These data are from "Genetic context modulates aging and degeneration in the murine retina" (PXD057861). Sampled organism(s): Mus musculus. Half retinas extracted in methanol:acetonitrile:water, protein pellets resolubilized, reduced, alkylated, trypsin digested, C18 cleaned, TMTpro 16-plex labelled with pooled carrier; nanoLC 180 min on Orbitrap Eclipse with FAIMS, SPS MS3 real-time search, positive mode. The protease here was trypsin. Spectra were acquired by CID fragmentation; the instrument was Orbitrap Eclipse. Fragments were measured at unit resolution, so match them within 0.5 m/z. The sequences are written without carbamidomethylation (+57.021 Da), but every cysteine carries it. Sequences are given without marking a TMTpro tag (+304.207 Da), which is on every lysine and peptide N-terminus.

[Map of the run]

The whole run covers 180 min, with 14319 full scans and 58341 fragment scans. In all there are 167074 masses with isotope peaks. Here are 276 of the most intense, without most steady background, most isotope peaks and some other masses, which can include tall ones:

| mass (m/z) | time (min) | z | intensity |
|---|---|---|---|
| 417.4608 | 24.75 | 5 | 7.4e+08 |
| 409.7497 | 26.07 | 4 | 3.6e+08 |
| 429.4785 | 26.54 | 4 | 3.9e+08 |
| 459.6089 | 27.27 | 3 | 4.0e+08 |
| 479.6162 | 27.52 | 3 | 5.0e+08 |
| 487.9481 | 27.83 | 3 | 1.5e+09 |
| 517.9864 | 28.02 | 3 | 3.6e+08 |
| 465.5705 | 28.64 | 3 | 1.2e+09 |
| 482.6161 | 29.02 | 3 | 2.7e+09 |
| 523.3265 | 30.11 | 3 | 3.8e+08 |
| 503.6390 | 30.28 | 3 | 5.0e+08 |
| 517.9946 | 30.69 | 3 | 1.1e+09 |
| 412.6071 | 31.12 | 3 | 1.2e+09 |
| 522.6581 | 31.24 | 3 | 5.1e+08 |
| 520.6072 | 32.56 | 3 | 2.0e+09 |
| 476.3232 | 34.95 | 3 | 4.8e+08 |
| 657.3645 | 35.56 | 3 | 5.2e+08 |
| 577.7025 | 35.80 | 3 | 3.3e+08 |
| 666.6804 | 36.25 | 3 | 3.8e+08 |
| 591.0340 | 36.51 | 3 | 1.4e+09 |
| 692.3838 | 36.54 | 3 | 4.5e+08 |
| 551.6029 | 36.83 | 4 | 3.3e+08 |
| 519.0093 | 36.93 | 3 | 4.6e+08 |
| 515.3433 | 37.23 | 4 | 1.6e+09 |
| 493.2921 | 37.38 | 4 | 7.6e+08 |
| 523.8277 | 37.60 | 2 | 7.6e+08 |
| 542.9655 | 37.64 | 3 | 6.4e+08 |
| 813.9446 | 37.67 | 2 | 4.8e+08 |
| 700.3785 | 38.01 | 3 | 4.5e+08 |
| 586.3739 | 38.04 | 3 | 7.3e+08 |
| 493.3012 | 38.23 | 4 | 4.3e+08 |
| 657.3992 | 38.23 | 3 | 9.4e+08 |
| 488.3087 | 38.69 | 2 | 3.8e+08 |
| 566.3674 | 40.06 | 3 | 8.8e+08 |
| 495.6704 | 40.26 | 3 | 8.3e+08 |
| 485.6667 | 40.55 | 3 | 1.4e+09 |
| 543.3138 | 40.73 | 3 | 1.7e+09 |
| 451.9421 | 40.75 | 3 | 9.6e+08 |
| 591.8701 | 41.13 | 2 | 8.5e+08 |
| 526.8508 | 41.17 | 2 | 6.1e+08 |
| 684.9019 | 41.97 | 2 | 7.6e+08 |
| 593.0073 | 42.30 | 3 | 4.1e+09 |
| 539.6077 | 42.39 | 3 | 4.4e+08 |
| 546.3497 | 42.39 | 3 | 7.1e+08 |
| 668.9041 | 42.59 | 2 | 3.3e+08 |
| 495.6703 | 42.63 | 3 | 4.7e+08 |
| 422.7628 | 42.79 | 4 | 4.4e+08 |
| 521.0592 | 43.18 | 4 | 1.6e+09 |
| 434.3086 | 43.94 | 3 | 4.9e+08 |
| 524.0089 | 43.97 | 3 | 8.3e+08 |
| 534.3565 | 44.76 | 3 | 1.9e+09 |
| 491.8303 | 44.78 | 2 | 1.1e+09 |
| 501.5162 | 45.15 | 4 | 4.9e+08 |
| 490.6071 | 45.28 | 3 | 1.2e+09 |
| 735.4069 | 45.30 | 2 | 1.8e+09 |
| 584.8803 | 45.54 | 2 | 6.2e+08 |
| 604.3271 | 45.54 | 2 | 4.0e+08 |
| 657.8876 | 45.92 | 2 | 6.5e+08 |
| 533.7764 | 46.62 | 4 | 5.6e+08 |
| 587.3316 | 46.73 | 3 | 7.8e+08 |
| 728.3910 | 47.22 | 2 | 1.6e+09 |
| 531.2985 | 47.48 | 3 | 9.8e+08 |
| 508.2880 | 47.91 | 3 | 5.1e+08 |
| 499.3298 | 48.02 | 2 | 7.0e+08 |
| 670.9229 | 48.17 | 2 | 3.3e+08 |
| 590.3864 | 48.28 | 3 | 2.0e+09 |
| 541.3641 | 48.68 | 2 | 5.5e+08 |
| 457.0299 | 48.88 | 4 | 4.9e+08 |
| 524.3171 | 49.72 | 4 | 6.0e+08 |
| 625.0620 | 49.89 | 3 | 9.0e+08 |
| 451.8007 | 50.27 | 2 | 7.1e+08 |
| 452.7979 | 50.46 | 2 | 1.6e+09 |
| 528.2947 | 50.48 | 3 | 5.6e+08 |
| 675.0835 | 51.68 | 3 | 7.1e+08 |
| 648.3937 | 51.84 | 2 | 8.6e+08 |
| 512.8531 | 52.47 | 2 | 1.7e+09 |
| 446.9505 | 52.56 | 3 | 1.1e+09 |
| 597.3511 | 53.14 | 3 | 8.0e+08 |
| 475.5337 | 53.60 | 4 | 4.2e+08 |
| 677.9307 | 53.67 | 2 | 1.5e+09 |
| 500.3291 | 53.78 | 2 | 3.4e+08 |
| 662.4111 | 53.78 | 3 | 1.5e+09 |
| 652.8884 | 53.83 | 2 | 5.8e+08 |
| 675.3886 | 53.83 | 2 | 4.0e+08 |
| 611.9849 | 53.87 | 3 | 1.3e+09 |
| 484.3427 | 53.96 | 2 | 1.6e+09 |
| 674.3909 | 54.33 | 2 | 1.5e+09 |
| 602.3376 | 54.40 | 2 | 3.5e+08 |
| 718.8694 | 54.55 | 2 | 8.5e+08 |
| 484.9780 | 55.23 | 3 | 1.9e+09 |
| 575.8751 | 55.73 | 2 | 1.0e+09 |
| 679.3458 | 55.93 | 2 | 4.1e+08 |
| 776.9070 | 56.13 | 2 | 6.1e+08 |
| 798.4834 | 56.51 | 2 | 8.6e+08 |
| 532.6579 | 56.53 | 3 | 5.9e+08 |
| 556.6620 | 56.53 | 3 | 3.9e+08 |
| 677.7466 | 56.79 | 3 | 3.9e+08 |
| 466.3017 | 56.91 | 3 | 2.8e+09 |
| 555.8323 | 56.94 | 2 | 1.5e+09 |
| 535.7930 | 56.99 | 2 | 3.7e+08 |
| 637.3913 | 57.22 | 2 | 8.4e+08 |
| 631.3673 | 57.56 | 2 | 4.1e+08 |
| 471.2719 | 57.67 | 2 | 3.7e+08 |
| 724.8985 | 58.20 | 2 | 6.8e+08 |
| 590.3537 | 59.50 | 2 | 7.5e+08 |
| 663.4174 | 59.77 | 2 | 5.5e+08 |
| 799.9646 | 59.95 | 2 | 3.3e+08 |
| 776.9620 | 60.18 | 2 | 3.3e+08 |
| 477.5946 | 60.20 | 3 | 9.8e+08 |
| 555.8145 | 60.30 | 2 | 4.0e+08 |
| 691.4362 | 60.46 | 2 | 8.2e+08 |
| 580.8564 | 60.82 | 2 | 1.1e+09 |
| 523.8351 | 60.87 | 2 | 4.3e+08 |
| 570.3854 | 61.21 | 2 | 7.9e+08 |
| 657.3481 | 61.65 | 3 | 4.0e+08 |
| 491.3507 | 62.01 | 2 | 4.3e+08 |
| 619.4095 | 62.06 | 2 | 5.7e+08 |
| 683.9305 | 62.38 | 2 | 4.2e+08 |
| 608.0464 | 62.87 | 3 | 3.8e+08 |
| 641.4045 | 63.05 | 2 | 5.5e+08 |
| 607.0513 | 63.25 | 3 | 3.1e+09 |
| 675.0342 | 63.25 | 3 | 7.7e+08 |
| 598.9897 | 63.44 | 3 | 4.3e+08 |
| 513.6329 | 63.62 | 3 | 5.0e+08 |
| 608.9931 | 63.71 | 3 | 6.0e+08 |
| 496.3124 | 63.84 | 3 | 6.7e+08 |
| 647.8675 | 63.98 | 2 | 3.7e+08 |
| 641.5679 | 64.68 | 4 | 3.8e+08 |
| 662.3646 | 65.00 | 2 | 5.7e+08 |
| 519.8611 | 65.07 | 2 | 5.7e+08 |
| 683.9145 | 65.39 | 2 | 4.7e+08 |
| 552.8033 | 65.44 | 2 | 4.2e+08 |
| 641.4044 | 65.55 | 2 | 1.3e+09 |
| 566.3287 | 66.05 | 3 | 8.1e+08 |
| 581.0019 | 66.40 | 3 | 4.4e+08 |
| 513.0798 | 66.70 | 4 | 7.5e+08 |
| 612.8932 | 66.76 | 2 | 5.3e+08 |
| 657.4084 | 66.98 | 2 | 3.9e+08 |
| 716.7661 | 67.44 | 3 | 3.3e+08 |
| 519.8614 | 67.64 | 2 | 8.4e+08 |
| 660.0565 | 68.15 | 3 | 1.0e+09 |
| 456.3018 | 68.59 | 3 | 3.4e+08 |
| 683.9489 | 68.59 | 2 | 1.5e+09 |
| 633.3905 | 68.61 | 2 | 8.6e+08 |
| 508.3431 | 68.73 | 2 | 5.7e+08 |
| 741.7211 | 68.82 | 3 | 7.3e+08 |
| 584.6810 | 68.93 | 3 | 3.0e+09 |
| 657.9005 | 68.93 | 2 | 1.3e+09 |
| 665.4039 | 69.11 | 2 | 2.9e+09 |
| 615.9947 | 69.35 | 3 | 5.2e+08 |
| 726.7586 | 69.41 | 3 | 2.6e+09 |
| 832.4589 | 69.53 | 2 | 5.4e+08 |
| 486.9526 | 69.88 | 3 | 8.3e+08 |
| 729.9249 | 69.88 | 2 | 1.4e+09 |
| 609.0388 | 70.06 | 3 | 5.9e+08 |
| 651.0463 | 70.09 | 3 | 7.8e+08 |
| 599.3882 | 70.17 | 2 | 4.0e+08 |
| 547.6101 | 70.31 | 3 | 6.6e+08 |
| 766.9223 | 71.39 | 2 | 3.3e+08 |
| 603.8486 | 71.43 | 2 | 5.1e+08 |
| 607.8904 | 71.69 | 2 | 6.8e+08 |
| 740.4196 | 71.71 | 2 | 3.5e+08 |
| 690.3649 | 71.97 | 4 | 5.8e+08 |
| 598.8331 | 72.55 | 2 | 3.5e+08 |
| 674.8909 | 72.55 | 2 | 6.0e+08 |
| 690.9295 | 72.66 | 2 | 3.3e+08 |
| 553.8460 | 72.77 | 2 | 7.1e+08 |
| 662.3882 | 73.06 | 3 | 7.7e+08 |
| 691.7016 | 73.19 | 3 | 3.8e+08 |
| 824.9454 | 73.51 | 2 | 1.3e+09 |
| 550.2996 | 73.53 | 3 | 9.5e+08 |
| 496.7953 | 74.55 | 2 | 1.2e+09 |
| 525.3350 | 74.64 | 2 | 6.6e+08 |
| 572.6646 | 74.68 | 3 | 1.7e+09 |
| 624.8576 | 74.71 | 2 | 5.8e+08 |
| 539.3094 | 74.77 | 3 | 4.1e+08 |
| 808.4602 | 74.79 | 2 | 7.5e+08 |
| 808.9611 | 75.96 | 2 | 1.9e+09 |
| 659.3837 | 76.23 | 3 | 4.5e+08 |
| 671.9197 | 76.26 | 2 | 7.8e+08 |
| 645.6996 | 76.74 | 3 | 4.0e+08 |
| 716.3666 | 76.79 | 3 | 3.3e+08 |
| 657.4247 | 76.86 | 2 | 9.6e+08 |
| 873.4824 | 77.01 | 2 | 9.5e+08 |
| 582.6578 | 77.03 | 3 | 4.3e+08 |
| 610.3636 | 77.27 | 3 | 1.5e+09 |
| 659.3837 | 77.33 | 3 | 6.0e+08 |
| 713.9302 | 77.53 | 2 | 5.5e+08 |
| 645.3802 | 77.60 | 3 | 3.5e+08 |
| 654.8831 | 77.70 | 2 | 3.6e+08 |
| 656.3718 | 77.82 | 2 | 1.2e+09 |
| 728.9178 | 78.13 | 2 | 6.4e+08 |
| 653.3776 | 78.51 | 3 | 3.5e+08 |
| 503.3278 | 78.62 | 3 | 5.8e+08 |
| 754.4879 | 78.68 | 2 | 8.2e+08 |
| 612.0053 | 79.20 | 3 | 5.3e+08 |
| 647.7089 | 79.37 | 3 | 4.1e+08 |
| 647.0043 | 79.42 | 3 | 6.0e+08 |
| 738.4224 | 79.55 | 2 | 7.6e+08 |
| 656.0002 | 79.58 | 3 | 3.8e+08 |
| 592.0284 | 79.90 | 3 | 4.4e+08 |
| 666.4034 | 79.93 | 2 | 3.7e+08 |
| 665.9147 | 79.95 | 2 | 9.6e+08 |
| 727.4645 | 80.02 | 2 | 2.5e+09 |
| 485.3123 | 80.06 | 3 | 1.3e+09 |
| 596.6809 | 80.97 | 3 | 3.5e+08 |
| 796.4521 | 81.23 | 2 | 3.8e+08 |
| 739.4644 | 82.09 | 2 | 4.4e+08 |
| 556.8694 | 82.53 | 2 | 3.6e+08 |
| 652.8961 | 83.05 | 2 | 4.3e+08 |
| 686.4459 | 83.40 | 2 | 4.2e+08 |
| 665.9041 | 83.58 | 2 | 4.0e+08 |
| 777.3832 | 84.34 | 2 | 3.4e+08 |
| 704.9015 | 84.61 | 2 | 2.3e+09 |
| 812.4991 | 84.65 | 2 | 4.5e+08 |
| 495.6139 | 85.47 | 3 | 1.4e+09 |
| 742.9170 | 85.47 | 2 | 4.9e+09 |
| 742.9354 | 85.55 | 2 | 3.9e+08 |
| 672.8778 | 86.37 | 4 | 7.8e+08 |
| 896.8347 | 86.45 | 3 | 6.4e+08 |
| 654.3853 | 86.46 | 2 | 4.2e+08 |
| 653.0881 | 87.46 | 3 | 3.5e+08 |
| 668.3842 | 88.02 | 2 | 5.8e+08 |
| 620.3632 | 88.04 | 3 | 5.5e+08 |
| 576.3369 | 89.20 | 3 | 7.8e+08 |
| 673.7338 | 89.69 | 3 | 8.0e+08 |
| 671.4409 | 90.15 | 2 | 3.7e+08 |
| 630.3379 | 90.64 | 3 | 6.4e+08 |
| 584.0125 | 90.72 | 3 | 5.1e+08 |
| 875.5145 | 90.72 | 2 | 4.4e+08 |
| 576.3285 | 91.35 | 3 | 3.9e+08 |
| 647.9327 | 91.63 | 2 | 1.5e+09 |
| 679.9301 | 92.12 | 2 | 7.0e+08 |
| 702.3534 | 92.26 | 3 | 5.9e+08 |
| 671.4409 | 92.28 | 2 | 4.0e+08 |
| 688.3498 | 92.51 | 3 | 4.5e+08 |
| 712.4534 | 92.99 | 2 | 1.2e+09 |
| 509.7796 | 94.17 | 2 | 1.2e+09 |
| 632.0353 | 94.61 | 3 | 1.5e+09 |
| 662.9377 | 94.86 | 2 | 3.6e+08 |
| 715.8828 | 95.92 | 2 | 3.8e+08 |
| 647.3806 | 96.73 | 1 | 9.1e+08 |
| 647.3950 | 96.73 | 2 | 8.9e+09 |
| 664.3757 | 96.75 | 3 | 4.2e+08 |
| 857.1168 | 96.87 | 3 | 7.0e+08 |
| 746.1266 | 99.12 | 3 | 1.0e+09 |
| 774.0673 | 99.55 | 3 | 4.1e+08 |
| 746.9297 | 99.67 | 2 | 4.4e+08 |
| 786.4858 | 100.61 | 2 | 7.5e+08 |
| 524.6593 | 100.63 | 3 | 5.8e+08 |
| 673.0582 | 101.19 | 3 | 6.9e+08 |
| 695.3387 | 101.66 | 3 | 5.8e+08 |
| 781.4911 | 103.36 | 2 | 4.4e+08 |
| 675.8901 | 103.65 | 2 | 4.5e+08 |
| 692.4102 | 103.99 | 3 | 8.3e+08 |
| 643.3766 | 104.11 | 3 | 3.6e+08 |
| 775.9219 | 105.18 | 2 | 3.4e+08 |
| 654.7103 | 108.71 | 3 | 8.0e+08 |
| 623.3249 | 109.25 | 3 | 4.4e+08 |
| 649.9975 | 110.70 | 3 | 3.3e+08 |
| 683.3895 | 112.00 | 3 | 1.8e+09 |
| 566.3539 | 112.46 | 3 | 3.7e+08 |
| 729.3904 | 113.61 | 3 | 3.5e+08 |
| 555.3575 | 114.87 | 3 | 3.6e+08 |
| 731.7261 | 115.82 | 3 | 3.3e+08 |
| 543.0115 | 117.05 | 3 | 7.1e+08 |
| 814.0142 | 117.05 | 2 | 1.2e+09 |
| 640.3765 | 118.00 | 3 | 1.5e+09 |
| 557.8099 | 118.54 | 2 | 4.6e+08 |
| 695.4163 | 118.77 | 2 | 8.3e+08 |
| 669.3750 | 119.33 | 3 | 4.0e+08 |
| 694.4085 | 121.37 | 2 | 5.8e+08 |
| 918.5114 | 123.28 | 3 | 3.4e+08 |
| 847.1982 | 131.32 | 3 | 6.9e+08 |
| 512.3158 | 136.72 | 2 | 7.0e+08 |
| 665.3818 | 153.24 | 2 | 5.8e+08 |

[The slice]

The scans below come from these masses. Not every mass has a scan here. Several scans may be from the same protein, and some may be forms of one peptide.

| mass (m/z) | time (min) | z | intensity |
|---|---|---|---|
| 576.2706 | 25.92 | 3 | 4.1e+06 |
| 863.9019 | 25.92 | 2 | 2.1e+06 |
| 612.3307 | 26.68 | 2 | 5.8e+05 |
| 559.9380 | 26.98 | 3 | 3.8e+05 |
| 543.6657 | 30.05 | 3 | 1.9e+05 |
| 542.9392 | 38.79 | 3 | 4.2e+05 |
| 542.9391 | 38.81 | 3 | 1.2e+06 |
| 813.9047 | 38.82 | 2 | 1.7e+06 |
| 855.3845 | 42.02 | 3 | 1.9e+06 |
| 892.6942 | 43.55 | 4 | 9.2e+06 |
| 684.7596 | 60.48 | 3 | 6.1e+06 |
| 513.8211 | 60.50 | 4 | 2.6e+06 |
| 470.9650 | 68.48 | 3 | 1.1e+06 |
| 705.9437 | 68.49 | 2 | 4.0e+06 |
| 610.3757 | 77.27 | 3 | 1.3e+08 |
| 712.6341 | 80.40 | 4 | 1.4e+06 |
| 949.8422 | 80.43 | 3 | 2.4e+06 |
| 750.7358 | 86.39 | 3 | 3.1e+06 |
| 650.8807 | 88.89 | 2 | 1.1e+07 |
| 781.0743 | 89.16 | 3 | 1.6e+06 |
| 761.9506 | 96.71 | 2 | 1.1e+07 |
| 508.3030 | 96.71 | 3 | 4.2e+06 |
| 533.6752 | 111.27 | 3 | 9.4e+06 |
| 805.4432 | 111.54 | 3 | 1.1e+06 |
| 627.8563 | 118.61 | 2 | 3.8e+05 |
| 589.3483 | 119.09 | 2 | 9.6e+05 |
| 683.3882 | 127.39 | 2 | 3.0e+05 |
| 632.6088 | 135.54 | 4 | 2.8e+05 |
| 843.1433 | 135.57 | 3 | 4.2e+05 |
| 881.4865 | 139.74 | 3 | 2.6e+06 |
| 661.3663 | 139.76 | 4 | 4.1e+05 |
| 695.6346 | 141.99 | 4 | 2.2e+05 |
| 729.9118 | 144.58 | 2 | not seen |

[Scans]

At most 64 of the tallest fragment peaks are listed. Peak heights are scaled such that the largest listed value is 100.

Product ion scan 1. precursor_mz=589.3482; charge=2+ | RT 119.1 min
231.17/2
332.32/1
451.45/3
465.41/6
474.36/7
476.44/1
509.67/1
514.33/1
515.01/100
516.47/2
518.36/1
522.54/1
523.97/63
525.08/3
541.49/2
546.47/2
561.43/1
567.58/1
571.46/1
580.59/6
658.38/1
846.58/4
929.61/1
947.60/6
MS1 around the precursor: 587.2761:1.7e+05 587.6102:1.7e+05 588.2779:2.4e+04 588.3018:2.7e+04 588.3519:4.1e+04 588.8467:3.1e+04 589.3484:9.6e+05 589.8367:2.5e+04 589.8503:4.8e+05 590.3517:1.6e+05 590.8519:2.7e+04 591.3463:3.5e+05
Likeliest peptide: QINWTVL (80%)
Peaks accounted for: 332.32 (y3), 546.47 (b2), 580.59 (p-H2O 2+), 846.58 (b4), 929.61 (b5-H2O), 947.60 (b5)

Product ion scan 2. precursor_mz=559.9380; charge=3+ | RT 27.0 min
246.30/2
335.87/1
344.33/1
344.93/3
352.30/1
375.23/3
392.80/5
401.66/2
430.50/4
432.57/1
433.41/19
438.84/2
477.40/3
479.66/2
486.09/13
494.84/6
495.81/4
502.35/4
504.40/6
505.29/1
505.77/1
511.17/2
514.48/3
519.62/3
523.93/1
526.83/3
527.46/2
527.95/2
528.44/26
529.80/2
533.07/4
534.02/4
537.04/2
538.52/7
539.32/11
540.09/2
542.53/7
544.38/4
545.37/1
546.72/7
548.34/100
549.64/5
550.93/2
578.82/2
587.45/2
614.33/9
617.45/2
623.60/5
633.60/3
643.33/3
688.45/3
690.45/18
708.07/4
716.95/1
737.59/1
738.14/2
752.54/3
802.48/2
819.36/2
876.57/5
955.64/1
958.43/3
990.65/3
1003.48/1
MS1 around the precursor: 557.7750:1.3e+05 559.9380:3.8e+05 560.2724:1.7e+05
Likeliest peptide: QPGTNGEGEEEAR (99%)
Peaks accounted for: 246.30 (y2), 375.23 (y3), 433.41 (b1), 486.09 (b7-H2O 2+), 494.84 (b7 2+), 504.40 (y4), 505.29 (y4 isotope), 614.33 (y12-H2O 2+), 623.60 (y12 2+), 688.45 (b4), 690.45 (y6), 752.54 (b12 2+), 876.57 (y8), 990.65 (y9)

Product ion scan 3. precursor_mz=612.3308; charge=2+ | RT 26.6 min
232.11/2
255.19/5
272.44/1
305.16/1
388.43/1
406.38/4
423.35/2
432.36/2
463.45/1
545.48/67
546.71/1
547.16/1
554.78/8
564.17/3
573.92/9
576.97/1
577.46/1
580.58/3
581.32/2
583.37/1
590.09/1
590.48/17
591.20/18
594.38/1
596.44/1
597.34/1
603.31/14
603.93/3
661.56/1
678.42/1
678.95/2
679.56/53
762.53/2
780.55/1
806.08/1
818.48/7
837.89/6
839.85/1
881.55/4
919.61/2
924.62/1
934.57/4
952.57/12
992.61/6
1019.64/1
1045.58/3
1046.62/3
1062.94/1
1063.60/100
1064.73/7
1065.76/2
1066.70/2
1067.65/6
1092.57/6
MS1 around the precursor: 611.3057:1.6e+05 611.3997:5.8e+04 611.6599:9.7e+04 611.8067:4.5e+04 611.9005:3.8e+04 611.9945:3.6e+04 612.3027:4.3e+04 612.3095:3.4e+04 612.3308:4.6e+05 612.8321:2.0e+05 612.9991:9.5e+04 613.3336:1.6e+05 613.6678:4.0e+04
Likeliest peptide: TGTDTTAPR (99%)
Peaks accounted for: 255.19 (y2-NH3), 406.38 (b1), 545.48 (y5), 603.31 (p-H2O 2+), 679.56 (b4), 762.53 (b5-H2O), 818.48 (y8), 881.55 (b6), 934.57 (b7-H2O), 952.57 (b7)

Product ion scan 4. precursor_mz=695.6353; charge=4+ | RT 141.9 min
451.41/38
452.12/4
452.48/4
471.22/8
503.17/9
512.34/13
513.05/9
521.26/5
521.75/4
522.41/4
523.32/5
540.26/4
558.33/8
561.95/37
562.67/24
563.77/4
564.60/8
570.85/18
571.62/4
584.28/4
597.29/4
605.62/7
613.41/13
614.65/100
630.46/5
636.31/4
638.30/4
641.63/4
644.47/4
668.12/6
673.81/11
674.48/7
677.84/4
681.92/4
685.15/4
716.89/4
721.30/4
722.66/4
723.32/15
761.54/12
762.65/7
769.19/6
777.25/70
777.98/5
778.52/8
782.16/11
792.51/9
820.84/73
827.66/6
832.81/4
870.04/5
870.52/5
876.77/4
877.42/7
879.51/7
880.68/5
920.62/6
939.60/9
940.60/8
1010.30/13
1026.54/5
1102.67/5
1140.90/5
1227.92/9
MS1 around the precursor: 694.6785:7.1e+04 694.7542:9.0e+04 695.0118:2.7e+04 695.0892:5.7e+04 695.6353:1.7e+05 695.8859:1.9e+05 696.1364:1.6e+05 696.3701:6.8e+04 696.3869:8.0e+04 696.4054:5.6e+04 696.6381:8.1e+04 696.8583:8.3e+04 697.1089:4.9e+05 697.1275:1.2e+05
Likeliest peptide: FPDYLTVSPPIGDLQAFYK (99%)
Peaks accounted for: 451.41 (y1), 570.85 (b7 2+), 614.65 (y2 or b8 2+), 761.54 (y3), 762.65 (y3 isotope), 777.25 (y11 2+), 820.84 (y12 2+), 870.04 (y13 2+), 920.62 (y14 2+), 1010.30 (b16 2+)

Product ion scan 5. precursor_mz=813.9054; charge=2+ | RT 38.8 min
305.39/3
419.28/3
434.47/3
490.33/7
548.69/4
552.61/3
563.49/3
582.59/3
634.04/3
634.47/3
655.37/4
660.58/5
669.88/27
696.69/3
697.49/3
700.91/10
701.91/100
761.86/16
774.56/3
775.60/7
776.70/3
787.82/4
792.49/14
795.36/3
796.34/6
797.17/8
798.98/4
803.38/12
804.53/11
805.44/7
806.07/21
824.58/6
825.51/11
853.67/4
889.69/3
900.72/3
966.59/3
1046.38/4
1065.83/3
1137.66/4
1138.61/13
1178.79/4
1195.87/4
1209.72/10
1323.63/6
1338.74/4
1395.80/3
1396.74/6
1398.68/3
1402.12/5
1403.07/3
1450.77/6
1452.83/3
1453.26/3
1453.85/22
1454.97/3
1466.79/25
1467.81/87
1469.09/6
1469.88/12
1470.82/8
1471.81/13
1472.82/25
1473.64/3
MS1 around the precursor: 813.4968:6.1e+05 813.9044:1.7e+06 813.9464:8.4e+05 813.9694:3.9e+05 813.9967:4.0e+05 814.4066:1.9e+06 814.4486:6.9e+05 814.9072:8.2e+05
Likeliest peptide: NYNQPSEVTDR (90%)
Peaks accounted for: 419.28 (b1), 490.33 (y4), 796.34 (a4), 803.38 (y7), 824.58 (b4), 1137.66 (b7), 1452.83 (b10)

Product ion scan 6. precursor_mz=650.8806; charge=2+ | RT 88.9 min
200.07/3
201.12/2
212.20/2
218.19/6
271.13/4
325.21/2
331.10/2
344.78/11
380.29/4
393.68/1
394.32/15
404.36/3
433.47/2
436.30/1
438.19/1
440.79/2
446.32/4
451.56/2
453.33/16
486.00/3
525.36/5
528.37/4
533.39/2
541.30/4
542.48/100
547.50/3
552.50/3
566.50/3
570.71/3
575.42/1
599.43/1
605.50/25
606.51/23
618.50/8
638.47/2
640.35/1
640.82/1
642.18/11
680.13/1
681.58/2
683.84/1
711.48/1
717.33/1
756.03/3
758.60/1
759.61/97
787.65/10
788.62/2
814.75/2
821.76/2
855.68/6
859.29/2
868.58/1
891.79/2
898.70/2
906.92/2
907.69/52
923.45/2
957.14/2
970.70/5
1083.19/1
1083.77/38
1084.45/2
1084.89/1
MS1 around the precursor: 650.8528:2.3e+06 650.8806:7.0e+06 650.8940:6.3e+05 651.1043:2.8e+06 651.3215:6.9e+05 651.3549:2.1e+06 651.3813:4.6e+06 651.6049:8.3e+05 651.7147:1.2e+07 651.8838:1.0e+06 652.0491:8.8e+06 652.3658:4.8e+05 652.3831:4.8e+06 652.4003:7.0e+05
Likeliest peptide: unassigned

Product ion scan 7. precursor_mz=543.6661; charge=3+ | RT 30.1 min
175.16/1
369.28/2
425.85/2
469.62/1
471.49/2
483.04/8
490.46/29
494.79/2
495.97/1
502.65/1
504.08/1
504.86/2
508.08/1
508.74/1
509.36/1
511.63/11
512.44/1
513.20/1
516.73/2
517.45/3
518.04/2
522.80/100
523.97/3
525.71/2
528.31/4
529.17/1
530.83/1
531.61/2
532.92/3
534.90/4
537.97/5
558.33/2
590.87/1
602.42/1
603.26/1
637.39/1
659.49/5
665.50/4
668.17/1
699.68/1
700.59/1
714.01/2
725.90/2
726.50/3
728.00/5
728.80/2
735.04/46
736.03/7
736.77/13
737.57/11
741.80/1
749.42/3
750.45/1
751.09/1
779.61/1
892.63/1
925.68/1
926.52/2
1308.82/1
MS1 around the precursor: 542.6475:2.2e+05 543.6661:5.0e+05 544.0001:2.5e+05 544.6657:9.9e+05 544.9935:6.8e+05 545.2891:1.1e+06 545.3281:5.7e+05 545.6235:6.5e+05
Likeliest peptide: KLNPAANHR (98%)
Peaks accounted for: 369.28 (b1 2+), 483.04 (b3 2+), 522.80 (b4-H2O 2+ or b4-NH3 2+), 537.97 (p-H2O 3+), 659.49 (b7 2+), 665.50 (y6), 728.00 (b8 2+)

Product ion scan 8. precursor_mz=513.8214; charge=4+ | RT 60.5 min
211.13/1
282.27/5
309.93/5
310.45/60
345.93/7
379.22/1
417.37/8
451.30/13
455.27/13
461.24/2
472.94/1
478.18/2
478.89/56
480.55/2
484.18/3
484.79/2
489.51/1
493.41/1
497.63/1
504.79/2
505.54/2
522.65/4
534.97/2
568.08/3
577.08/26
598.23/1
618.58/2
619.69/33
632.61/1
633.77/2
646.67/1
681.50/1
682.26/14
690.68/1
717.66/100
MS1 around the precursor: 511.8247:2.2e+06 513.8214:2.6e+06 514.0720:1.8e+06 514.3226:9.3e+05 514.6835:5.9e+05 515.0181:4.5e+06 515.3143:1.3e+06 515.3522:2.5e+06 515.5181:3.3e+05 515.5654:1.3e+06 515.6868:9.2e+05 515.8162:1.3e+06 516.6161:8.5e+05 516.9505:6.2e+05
Likeliest peptide: NKDSVPLAPAK (99%)
Peaks accounted for: 310.45 (y3 2+), 345.93 (y4 2+), 484.18 (b3 2+), 522.65 (y2), 534.97 (y8-H2O 2+), 568.08 (b5-H2O 2+), 577.08 (b5 2+), 619.69 (y3), 682.26 (b7 2+), 717.66 (b8 2+)

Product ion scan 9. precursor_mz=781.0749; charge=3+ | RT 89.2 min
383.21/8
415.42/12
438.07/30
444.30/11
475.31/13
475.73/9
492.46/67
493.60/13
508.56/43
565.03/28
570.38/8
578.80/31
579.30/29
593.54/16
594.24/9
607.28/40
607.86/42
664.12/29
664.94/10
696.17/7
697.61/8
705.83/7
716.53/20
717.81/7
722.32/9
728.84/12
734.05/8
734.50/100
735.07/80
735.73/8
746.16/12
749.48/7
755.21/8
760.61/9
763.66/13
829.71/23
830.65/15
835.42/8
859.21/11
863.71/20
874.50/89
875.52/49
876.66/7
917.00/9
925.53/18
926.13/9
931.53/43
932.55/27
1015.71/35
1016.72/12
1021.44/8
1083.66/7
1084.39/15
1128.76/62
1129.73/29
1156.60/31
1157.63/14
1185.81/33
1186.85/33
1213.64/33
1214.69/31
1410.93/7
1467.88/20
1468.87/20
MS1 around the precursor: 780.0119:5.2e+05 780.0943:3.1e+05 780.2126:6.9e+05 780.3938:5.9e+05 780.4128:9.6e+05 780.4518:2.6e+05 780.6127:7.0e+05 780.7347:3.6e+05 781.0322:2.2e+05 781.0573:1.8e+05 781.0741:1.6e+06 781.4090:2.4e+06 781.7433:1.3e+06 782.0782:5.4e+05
Likeliest peptide: GLP(ox)GALGEIGPQGPP(ox)GDP(ox)GFR (70%)
Peaks accounted for: 415.42 (b6 2+), 438.07 (y8 2+), 475.31 (b2 or y4-NH3), 492.46 (y4), 493.60 (y4 isotope), 508.56 (b8 2+), 565.03 (b9 2+), 578.80 (y11 2+), 593.54 (b10 2+), 607.28 (y5 or y12 2+), 664.12 (y13 2+), 705.83 (b12 2+), 716.53 (b5), 728.84 (y14 2+), 734.50 (b13 2+), 829.71 (b6), 830.65 (b6 isotope), 859.21 (b16-H2O 2+), 874.50 (y8), 875.52 (y8 isotope), 931.53 (y9), 932.55 (y9 isotope), 1015.71 (b8), 1016.72 (b8 isotope), 1084.39 (b20 2+), 1128.76 (b9), 1129.73 (b9 isotope), 1156.60 (y11), 1157.63 (y11 isotope), 1185.81 (b10), 1213.64 (y12), 1214.69 (y12 isotope), 1410.93 (b12), 1467.88 (b13), 1468.87 (b13 isotope)

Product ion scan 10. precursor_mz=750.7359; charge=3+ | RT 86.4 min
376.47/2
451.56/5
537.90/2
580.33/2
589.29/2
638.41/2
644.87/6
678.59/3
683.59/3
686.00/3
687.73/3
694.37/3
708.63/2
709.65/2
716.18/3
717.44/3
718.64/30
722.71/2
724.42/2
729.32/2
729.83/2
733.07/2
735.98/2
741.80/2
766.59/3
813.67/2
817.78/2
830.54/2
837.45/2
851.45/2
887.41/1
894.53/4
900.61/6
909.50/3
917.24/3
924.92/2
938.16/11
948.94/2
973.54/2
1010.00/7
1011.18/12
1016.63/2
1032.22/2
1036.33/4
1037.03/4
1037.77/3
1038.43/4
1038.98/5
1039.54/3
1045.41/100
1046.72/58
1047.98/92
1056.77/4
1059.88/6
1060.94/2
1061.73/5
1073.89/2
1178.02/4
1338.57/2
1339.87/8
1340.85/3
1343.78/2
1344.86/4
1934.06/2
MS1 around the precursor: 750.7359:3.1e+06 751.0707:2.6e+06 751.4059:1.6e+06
Likeliest peptide: ASGYFSRPWQWEK (90%)
Peaks accounted for: 376.47 (b1), 451.56 (y1), 683.59 (b4), 766.59 (y3), 900.61 (b12 2+), 938.16 (y12 2+), 1056.77 (b7-NH3), 1178.02 (y6), 1339.87 (b9-NH3), 1340.85 (b9-NH3 isotope)

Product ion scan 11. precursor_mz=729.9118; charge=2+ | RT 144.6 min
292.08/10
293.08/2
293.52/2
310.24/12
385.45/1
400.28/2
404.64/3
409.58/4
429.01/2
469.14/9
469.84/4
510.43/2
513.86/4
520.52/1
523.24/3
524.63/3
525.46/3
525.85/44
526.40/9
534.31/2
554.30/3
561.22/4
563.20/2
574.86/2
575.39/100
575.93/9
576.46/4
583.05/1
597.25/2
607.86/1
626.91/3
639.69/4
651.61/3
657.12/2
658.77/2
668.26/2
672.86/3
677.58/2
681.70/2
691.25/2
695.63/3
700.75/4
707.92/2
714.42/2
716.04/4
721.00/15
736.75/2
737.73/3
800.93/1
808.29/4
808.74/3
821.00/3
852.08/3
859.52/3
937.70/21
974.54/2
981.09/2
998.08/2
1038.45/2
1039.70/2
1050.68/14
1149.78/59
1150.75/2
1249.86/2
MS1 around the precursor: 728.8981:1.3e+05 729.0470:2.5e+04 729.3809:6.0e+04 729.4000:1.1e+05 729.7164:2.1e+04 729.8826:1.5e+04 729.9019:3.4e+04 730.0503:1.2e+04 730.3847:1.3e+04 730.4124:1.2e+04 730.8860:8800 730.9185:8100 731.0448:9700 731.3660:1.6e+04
Likeliest peptide: FATLAELVQY (99%)
Peaks accounted for: 292.08 (y2-H2O), 310.24 (y2), 523.24 (b2), 651.61 (y5), 721.00 (p-H2O 2+), 808.74 (b5), 937.70 (b6), 1050.68 (b7), 1149.78 (b8), 1150.75 (b8 isotope), 1249.86 (a9)

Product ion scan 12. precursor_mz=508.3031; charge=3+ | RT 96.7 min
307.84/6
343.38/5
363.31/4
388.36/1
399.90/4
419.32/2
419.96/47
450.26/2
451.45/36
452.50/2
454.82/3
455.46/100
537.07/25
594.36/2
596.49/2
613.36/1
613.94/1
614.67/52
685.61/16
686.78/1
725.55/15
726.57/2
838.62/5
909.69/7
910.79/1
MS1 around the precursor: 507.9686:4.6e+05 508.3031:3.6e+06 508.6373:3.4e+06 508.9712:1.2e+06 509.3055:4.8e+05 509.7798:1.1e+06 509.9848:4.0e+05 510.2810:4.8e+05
Likeliest peptide: AFAMIAYK (99%)
Peaks accounted for: 307.84 (y2 2+), 343.38 (y3 2+), 363.31 (b4 2+), 399.90 (y4 2+), 419.96 (b5 2+), 451.45 (y1), 452.50 (y1 isotope), 455.46 (b6 2+), 537.07 (b7 2+), 614.67 (y2), 685.61 (y3), 686.78 (y3 isotope), 725.55 (b4), 726.57 (b4 isotope), 838.62 (b5), 909.69 (b6), 910.79 (b6 isotope)

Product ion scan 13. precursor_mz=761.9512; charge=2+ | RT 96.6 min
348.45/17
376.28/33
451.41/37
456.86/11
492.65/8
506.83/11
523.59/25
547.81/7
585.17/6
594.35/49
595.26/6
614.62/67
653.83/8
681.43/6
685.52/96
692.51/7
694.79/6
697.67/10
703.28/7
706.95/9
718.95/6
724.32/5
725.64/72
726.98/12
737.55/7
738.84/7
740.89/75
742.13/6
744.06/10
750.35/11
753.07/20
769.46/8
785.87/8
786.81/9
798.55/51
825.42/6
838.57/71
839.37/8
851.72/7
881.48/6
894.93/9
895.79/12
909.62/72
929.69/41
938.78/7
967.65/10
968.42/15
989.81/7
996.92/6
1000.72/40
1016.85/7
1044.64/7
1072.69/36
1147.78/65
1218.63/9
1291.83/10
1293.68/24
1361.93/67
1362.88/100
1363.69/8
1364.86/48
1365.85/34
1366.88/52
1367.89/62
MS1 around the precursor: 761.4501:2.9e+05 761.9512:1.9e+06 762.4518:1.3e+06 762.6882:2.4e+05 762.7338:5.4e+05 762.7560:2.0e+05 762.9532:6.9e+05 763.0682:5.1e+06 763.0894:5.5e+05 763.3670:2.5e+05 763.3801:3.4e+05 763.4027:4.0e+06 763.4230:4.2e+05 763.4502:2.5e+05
Same neutral mass as scan 12, at another charge and at about the same time. Shared peaks include scan 12's b5, b6, y1, y2 and y3.
Likeliest peptide: AFAMIAYK (99%)
Peaks accounted for: 348.45 (a1), 376.28 (b1), 451.41 (y1), 523.59 (b2), 594.35 (b3), 595.26 (b3 isotope), 614.62 (y2), 685.52 (y3), 753.07 (p-H2O 2+), 798.55 (y4), 838.57 (b5), 839.37 (b5 isotope), 909.62 (b6), 929.69 (y5), 1000.72 (y6), 1044.64 (a7), 1072.69 (b7), 1147.78 (y7)

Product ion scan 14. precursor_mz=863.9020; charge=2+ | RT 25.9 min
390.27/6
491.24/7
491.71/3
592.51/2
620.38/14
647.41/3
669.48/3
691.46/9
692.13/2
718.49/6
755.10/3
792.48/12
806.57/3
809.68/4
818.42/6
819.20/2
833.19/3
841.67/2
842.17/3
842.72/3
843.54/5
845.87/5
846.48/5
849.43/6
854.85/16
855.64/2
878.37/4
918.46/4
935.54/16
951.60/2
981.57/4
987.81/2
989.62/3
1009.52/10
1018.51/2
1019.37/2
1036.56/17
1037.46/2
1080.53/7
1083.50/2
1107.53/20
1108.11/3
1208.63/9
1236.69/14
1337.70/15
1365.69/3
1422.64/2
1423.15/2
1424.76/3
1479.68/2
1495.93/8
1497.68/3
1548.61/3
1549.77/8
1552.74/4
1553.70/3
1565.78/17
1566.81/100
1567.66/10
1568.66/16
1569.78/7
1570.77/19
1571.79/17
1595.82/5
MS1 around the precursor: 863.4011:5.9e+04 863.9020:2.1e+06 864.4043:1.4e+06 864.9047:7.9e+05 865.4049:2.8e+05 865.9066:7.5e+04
Likeliest peptide: GEEATGCAQESQR (99%)
Peaks accounted for: 390.27 (y3), 491.24 (b2), 592.51 (a3), 620.38 (b3), 647.41 (y5), 691.46 (b4), 718.49 (y6), 792.48 (b5), 849.43 (b6), 854.85 (p-H2O 2+), 878.37 (y7), 918.46 (y8-NH3), 935.54 (y8), 981.57 (a7), 1009.52 (b7), 1018.51 (y9-H2O), 1036.56 (y9), 1037.46 (y9 isotope), 1080.53 (b8), 1107.53 (y10), 1208.63 (b9), 1236.69 (y11), 1337.70 (b10), 1365.69 (y12), 1424.76 (b11), 1552.74 (b12), 1553.70 (b12 isotope)

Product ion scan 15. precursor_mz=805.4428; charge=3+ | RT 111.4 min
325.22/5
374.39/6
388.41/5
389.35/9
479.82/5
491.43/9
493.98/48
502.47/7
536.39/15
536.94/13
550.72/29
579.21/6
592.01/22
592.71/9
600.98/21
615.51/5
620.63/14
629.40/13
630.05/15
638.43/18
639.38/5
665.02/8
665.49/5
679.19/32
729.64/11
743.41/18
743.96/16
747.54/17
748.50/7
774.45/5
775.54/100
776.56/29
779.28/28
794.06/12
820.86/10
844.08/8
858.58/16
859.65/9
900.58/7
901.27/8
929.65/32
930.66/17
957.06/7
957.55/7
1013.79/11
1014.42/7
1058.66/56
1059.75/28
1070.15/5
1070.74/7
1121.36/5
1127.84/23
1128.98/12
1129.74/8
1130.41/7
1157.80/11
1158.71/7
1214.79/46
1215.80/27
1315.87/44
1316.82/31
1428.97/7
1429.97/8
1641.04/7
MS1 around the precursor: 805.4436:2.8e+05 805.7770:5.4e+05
Likeliest peptide: WFHPNITGVEAENLLLTR (99%)
Peaks accounted for: 388.41 (b3 2+), 389.35 (y3), 491.43 (b1), 493.98 (b5 2+), 502.47 (y4), 550.72 (b6 2+), 600.98 (b7 2+), 615.51 (y5), 629.40 (b8 2+), 638.43 (b2), 639.38 (b2 isotope), 679.19 (b9 2+), 729.64 (y6), 743.41 (b10 2+), 747.54 (a3), 775.54 (b3), 776.56 (b3 isotope), 779.28 (b11 2+), 820.86 (y15 2+), 858.58 (y7), 859.65 (y7 isotope), 900.58 (b13 2+), 929.65 (y8), 930.66 (y8 isotope), 957.06 (b14 2+), 1013.79 (b15 2+), 1058.66 (y9), 1059.75 (y9 isotope), 1070.15 (b16 2+), 1157.80 (y10), 1158.71 (y10 isotope), 1214.79 (y11), 1215.80 (y11 isotope), 1315.87 (y12), 1316.82 (y12 isotope), 1428.97 (y13), 1429.97 (y13 isotope)

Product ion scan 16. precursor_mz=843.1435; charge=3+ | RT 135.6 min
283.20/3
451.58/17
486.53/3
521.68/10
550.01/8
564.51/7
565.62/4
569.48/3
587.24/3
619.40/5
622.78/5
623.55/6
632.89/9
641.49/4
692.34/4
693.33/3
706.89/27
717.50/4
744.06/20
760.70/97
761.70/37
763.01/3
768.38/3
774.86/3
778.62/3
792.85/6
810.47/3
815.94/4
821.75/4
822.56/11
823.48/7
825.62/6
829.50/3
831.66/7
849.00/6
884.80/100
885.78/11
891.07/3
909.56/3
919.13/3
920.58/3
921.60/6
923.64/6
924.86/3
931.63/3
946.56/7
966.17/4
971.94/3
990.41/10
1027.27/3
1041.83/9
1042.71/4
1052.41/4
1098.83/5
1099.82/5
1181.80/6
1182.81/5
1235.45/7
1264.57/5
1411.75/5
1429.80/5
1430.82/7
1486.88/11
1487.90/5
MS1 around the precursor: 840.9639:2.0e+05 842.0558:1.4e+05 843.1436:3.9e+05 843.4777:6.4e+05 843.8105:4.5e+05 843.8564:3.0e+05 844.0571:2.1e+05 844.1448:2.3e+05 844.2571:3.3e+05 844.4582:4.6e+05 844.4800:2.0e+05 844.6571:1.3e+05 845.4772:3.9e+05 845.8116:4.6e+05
Likeliest peptide: MLCITEETFGPLAPVIK (99%)
Peaks accounted for: 451.58 (y1), 521.68 (y7 2+), 550.01 (y8 2+), 564.51 (y2), 623.55 (y9 2+), 632.89 (b8-H2O 2+), 744.06 (b10 2+), 760.70 (y4), 761.70 (y4 isotope), 822.56 (b4), 823.48 (b4 isotope), 831.66 (y5), 884.80 (b13 2+), 923.64 (b5), 990.41 (y15 2+), 1041.83 (y7), 1042.71 (y7 isotope), 1098.83 (y8), 1181.80 (b7), 1182.81 (b7 isotope), 1429.80 (b9), 1486.88 (b10), 1487.90 (b10 isotope)

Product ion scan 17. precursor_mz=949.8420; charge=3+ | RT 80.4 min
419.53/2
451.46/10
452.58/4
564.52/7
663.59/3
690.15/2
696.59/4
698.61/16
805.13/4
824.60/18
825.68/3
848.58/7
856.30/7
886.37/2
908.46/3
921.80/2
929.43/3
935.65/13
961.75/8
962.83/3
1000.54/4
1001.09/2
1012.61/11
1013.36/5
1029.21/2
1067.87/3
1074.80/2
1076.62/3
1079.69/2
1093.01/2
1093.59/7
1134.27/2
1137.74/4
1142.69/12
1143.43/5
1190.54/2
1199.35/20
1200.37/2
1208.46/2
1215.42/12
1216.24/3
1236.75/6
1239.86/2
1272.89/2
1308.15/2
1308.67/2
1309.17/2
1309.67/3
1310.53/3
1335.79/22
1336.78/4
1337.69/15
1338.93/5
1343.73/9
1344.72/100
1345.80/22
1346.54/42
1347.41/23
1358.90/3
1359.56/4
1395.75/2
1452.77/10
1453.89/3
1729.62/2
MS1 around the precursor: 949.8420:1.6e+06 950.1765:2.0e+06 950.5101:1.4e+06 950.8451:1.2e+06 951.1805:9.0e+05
Relative to scan 5, the neutral mass is about 1220.71 Da heavier. Recurring here: scan 5's b4, b7 and b10.
Likeliest peptide: NYNQPSEVTDRYDLGQVIK (99%)
Peaks accounted for: 451.46 (y1), 452.58 (y1 isotope), 564.52 (y2), 663.59 (y3), 696.59 (b3), 698.61 (y9 2+), 805.13 (b11 2+), 824.60 (b4), 825.68 (b4 isotope), 848.58 (y5), 856.30 (y12 2+), 961.75 (y6), 962.83 (y6 isotope), 1000.54 (b14 2+), 1012.61 (y15 2+), 1029.21 (b15 2+), 1067.87 (y16-H2O 2+), 1137.74 (b7), 1142.69 (b17 2+), 1199.35 (b18 2+), 1215.42 (y18 2+), 1236.75 (b8), 1239.86 (y8), 1337.69 (b9), 1452.77 (b10), 1453.89 (b10 isotope)

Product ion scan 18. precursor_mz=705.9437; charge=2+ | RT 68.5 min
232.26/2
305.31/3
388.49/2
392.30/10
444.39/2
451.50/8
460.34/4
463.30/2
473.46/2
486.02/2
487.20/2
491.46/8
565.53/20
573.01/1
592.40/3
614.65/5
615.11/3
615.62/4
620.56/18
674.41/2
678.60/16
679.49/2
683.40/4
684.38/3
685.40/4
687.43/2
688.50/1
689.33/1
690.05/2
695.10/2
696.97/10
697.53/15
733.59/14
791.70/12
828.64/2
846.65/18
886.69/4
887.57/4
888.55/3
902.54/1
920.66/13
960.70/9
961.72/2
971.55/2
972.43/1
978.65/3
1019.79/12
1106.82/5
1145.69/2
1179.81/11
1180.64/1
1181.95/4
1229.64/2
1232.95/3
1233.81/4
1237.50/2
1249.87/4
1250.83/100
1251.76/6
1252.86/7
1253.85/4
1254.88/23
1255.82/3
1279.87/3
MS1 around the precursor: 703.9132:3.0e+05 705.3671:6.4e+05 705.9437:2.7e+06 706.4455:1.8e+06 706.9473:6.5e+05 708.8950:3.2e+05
Likeliest peptide: SVEIINK (98%)
Peaks accounted for: 392.30 (b1), 451.50 (y1), 473.46 (b2-H2O), 491.46 (b2), 565.53 (y2), 592.40 (a3), 620.56 (b3), 678.60 (y3), 679.49 (y3 isotope), 696.97 (p-H2O 2+), 733.59 (b4), 791.70 (y4), 828.64 (b5-H2O), 846.65 (b5), 920.66 (y5), 960.70 (b6), 961.72 (b6 isotope), 1019.79 (y6)

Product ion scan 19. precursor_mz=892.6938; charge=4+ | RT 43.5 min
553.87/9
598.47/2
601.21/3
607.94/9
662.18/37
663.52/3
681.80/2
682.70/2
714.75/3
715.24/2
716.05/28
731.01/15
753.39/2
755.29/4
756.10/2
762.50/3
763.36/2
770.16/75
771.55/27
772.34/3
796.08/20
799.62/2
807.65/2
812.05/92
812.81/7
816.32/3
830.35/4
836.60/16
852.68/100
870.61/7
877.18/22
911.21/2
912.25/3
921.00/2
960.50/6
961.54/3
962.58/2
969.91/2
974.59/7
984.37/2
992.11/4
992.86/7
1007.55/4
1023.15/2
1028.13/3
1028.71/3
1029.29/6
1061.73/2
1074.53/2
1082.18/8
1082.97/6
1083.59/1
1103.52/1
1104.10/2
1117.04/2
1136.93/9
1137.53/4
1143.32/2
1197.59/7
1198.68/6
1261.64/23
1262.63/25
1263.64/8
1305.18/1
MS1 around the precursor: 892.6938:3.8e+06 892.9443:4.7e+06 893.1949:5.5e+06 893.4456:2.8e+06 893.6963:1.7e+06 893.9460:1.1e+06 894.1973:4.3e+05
Likeliest peptide: none found

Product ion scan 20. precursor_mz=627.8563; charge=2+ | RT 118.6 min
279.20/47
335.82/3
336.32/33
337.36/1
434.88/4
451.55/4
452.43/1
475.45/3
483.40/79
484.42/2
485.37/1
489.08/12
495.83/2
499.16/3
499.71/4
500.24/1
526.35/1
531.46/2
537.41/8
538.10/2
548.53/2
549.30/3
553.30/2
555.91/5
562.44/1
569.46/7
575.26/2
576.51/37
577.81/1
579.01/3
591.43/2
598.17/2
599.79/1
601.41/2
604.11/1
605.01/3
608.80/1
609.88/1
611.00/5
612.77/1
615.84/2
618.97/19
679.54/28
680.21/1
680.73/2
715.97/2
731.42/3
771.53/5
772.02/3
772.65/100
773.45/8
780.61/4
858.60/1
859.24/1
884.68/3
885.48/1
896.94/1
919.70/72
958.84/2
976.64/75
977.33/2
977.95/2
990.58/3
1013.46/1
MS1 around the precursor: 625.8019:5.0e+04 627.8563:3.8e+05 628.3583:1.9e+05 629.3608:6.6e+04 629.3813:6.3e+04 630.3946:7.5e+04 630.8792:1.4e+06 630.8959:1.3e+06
Likeliest peptide: GLTPVFGPY (98%)
Peaks accounted for: 279.20 (y2), 336.32 (y3), 475.45 (b2), 483.40 (y4), 484.42 (y4 isotope), 576.51 (b3), 618.97 (p-H2O 2+), 679.54 (y6), 772.65 (b5), 773.45 (b5 isotope), 780.61 (y7), 919.70 (b6), 976.64 (b7)

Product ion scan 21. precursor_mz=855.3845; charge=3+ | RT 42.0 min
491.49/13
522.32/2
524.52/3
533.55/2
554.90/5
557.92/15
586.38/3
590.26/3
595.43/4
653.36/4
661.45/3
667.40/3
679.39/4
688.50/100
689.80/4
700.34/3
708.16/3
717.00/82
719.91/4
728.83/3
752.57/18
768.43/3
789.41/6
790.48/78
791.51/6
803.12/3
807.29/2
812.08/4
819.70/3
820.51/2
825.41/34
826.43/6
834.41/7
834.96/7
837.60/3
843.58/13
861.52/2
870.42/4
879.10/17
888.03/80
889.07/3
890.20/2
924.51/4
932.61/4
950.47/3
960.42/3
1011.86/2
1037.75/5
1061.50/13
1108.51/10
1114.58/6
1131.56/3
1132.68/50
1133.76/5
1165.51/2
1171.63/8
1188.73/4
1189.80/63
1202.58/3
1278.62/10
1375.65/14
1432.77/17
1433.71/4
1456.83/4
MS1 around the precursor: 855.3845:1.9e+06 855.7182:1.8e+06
Likeliest peptide: GEP(ox)GEP(ox)GTAGPP(ox)GPSVGDEDSM(ox)R (70%)
Peaks accounted for: 491.49 (b2), 586.38 (b3-H2O), 653.36 (y5), 661.45 (b4), 688.50 (y13 2+), 717.00 (y14 2+), 752.57 (y15 2+), 790.48 (b5), 791.51 (b5 isotope), 803.12 (y16 2+), 825.41 (y7), 826.43 (y7 isotope), 861.52 (b16-H2O 2+), 879.10 (y18-H2O 2+), 888.03 (y18 2+), 924.51 (y8), 1037.75 (y21 2+), 1061.50 (b8), 1108.51 (y10), 1114.58 (b9-H2O), 1132.68 (b9), 1133.76 (b9 isotope), 1165.51 (y11), 1171.63 (b10-H2O), 1189.80 (b10), 1278.62 (y12), 1375.65 (y13), 1432.77 (y14), 1433.71 (y14 isotope), 1456.83 (b13)

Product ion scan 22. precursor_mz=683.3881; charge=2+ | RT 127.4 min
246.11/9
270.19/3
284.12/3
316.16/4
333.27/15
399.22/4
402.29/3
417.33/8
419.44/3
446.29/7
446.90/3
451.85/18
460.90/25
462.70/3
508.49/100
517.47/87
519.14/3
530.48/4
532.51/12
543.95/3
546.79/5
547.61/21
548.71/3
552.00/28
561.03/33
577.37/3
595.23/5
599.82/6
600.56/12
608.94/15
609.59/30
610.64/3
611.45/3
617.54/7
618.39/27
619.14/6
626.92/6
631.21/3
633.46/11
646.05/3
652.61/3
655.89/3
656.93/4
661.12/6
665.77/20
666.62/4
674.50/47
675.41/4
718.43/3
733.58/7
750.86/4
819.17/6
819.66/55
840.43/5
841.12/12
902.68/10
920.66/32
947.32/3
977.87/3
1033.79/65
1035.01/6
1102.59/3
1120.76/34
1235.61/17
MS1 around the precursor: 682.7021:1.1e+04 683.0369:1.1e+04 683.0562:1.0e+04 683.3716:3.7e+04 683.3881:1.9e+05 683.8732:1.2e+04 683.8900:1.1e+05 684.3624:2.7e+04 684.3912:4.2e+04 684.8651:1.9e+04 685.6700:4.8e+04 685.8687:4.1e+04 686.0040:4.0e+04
Likeliest peptide: NLTWTLSNL (99%)
Peaks accounted for: 246.11 (y2), 333.27 (y3), 419.44 (b1), 446.29 (y4), 530.48 (y5-NH3), 532.51 (b2), 547.61 (y5), 548.71 (y5 isotope), 633.46 (b3), 674.50 (p-H2O 2+), 733.58 (y6), 819.66 (b4), 902.68 (b5-H2O), 920.66 (b5), 1033.79 (b6), 1120.76 (b7)

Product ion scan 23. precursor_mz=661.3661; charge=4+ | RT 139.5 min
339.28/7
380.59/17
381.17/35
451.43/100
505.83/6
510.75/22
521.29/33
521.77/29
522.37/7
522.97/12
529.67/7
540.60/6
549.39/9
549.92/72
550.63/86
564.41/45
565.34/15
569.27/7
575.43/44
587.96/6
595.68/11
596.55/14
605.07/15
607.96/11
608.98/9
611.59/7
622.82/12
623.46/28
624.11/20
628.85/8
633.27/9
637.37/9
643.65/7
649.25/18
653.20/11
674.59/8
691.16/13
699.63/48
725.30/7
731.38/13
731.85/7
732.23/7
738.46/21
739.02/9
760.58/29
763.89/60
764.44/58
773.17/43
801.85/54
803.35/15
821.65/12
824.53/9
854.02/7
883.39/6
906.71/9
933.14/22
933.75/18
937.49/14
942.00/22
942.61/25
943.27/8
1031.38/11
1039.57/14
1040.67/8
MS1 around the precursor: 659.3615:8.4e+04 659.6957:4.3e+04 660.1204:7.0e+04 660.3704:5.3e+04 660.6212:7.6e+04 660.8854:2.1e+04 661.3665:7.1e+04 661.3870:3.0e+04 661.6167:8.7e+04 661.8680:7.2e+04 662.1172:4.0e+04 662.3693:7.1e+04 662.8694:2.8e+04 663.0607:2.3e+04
Compared with scan 16, the neutral mass is about 115.03 Da heavier. The peaks in common include scan 16's y1, y2, y4, y8 2+ and y9 2+. Moved by the same mass, divided by the ion's charge: that scan's b4 to 937.49 (b5 here), b10 2+ to 801.85 (b11 2+ here), b13 2+ to 942.00 (b14 2+ here).
Likeliest peptide: DMLCITEETFGPLAPVIK (99%)
Peaks accounted for: 451.43 (y1), 549.92 (y8 2+), 564.41 (y2), 565.34 (y2 isotope), 623.46 (y9 2+), 699.63 (b9 2+), 738.46 (y11 2+), 760.58 (y4), 763.89 (b10-H2O 2+), 773.17 (b10 2+), 801.85 (b11 2+), 803.35 (y12 2+), 824.53 (b4), 906.71 (b13 2+), 933.14 (b14-H2O 2+), 937.49 (b5), 942.00 (b14 2+)

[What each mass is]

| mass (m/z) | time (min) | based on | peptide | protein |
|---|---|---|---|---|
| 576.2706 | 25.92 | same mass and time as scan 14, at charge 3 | GEEATGCAQESQR | Camkv |
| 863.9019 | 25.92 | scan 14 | GEEATGCAQESQR | Camkv |
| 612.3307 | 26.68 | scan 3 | TGTDTTAPR | Map6 |
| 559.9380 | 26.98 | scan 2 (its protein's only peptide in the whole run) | QPGTNGEGEEEAR | Ankfy1 (rests on one peptide) |
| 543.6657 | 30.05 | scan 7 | KLNPAANHR | Gde1 |
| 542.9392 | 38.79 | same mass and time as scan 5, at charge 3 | NYNQPSEVTDR | Camkv |
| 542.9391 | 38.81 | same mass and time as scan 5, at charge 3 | NYNQPSEVTDR | Camkv |
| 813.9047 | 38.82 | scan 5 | NYNQPSEVTDR | Camkv |
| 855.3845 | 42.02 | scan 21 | GEP(ox)GEP(ox)GTAGPP(ox)GPSVGDEDSM(ox)R (uncertain) | Col4a2, if the peptide is right |
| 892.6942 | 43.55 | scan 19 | unassigned | - |
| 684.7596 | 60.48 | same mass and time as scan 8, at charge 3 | NKDSVPLAPAK | Map6 |
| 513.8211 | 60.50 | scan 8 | NKDSVPLAPAK | Map6 |
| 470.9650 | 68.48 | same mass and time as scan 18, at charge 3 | SVEIINK | Oat (or a close relative) |
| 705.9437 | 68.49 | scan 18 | SVEIINK | Oat (or a close relative) |
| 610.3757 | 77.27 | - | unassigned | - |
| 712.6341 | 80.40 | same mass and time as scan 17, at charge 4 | NYNQPSEVTDRYDLGQVIK | Camkv |
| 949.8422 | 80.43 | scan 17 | NYNQPSEVTDRYDLGQVIK | Camkv |
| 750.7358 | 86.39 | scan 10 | ASGYFSRPWQWEK | Rbbp9 |
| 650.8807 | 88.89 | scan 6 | unassigned | - |
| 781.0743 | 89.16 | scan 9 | GLP(ox)GALGEIGPQGPP(ox)GDP(ox)GFR (uncertain) | Col4a2, if the peptide is right |
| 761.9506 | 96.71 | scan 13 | AFAMIAYK | Pcbp3 |
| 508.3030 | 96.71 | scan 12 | AFAMIAYK | Pcbp3 |
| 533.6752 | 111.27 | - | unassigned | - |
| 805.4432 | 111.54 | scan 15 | WFHPNITGVEAENLLLTR | Ptpn11 |
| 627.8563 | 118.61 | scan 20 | GLTPVFGPY | Mest |
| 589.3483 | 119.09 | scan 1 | QINWTVL (uncertain) | Rpl24, if the peptide is right |
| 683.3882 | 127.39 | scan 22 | NLTWTLSNL | Kpna2 |
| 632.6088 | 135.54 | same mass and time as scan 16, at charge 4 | MLCITEETFGPLAPVIK | Aldh5a1 |
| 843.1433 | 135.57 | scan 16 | MLCITEETFGPLAPVIK | Aldh5a1 |
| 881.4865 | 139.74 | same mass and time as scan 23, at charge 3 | DMLCITEETFGPLAPVIK | Aldh5a1 |
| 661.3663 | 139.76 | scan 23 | DMLCITEETFGPLAPVIK | Aldh5a1 |
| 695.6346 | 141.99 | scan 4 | FPDYLTVSPPIGDLQAFYK | Rars1 |
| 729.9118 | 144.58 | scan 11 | FATLAELVQY | Ptpn11 |

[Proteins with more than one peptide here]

- Scans 3 and 8: 2 peptides of Microtubule-associated protein 6 (Map6, Q7TSJ2). These scans cover residues 674-684 and 774-782 of its 906 residues.
- Scans 5, 14 and 17: 3 peptides of CaM kinase-like vesicle-associated protein (Camkv, Q3UHL1). These scans cover residues 13-31 and 496-508 of its 512 residues.
- Scans 11 and 15: 2 peptides of Tyrosine-protein phosphatase non-receptor type 11 (Ptpn11, P35235). These scans cover residues 6-23 and 71-80 of its 593 residues.
- Scans 16 and 23: 2 peptides of Succinate-semialdehyde dehydrogenase, mitochondrial (Aldh5a1, Q8BWF0). These scans cover residues 419-436 of its 523 residues.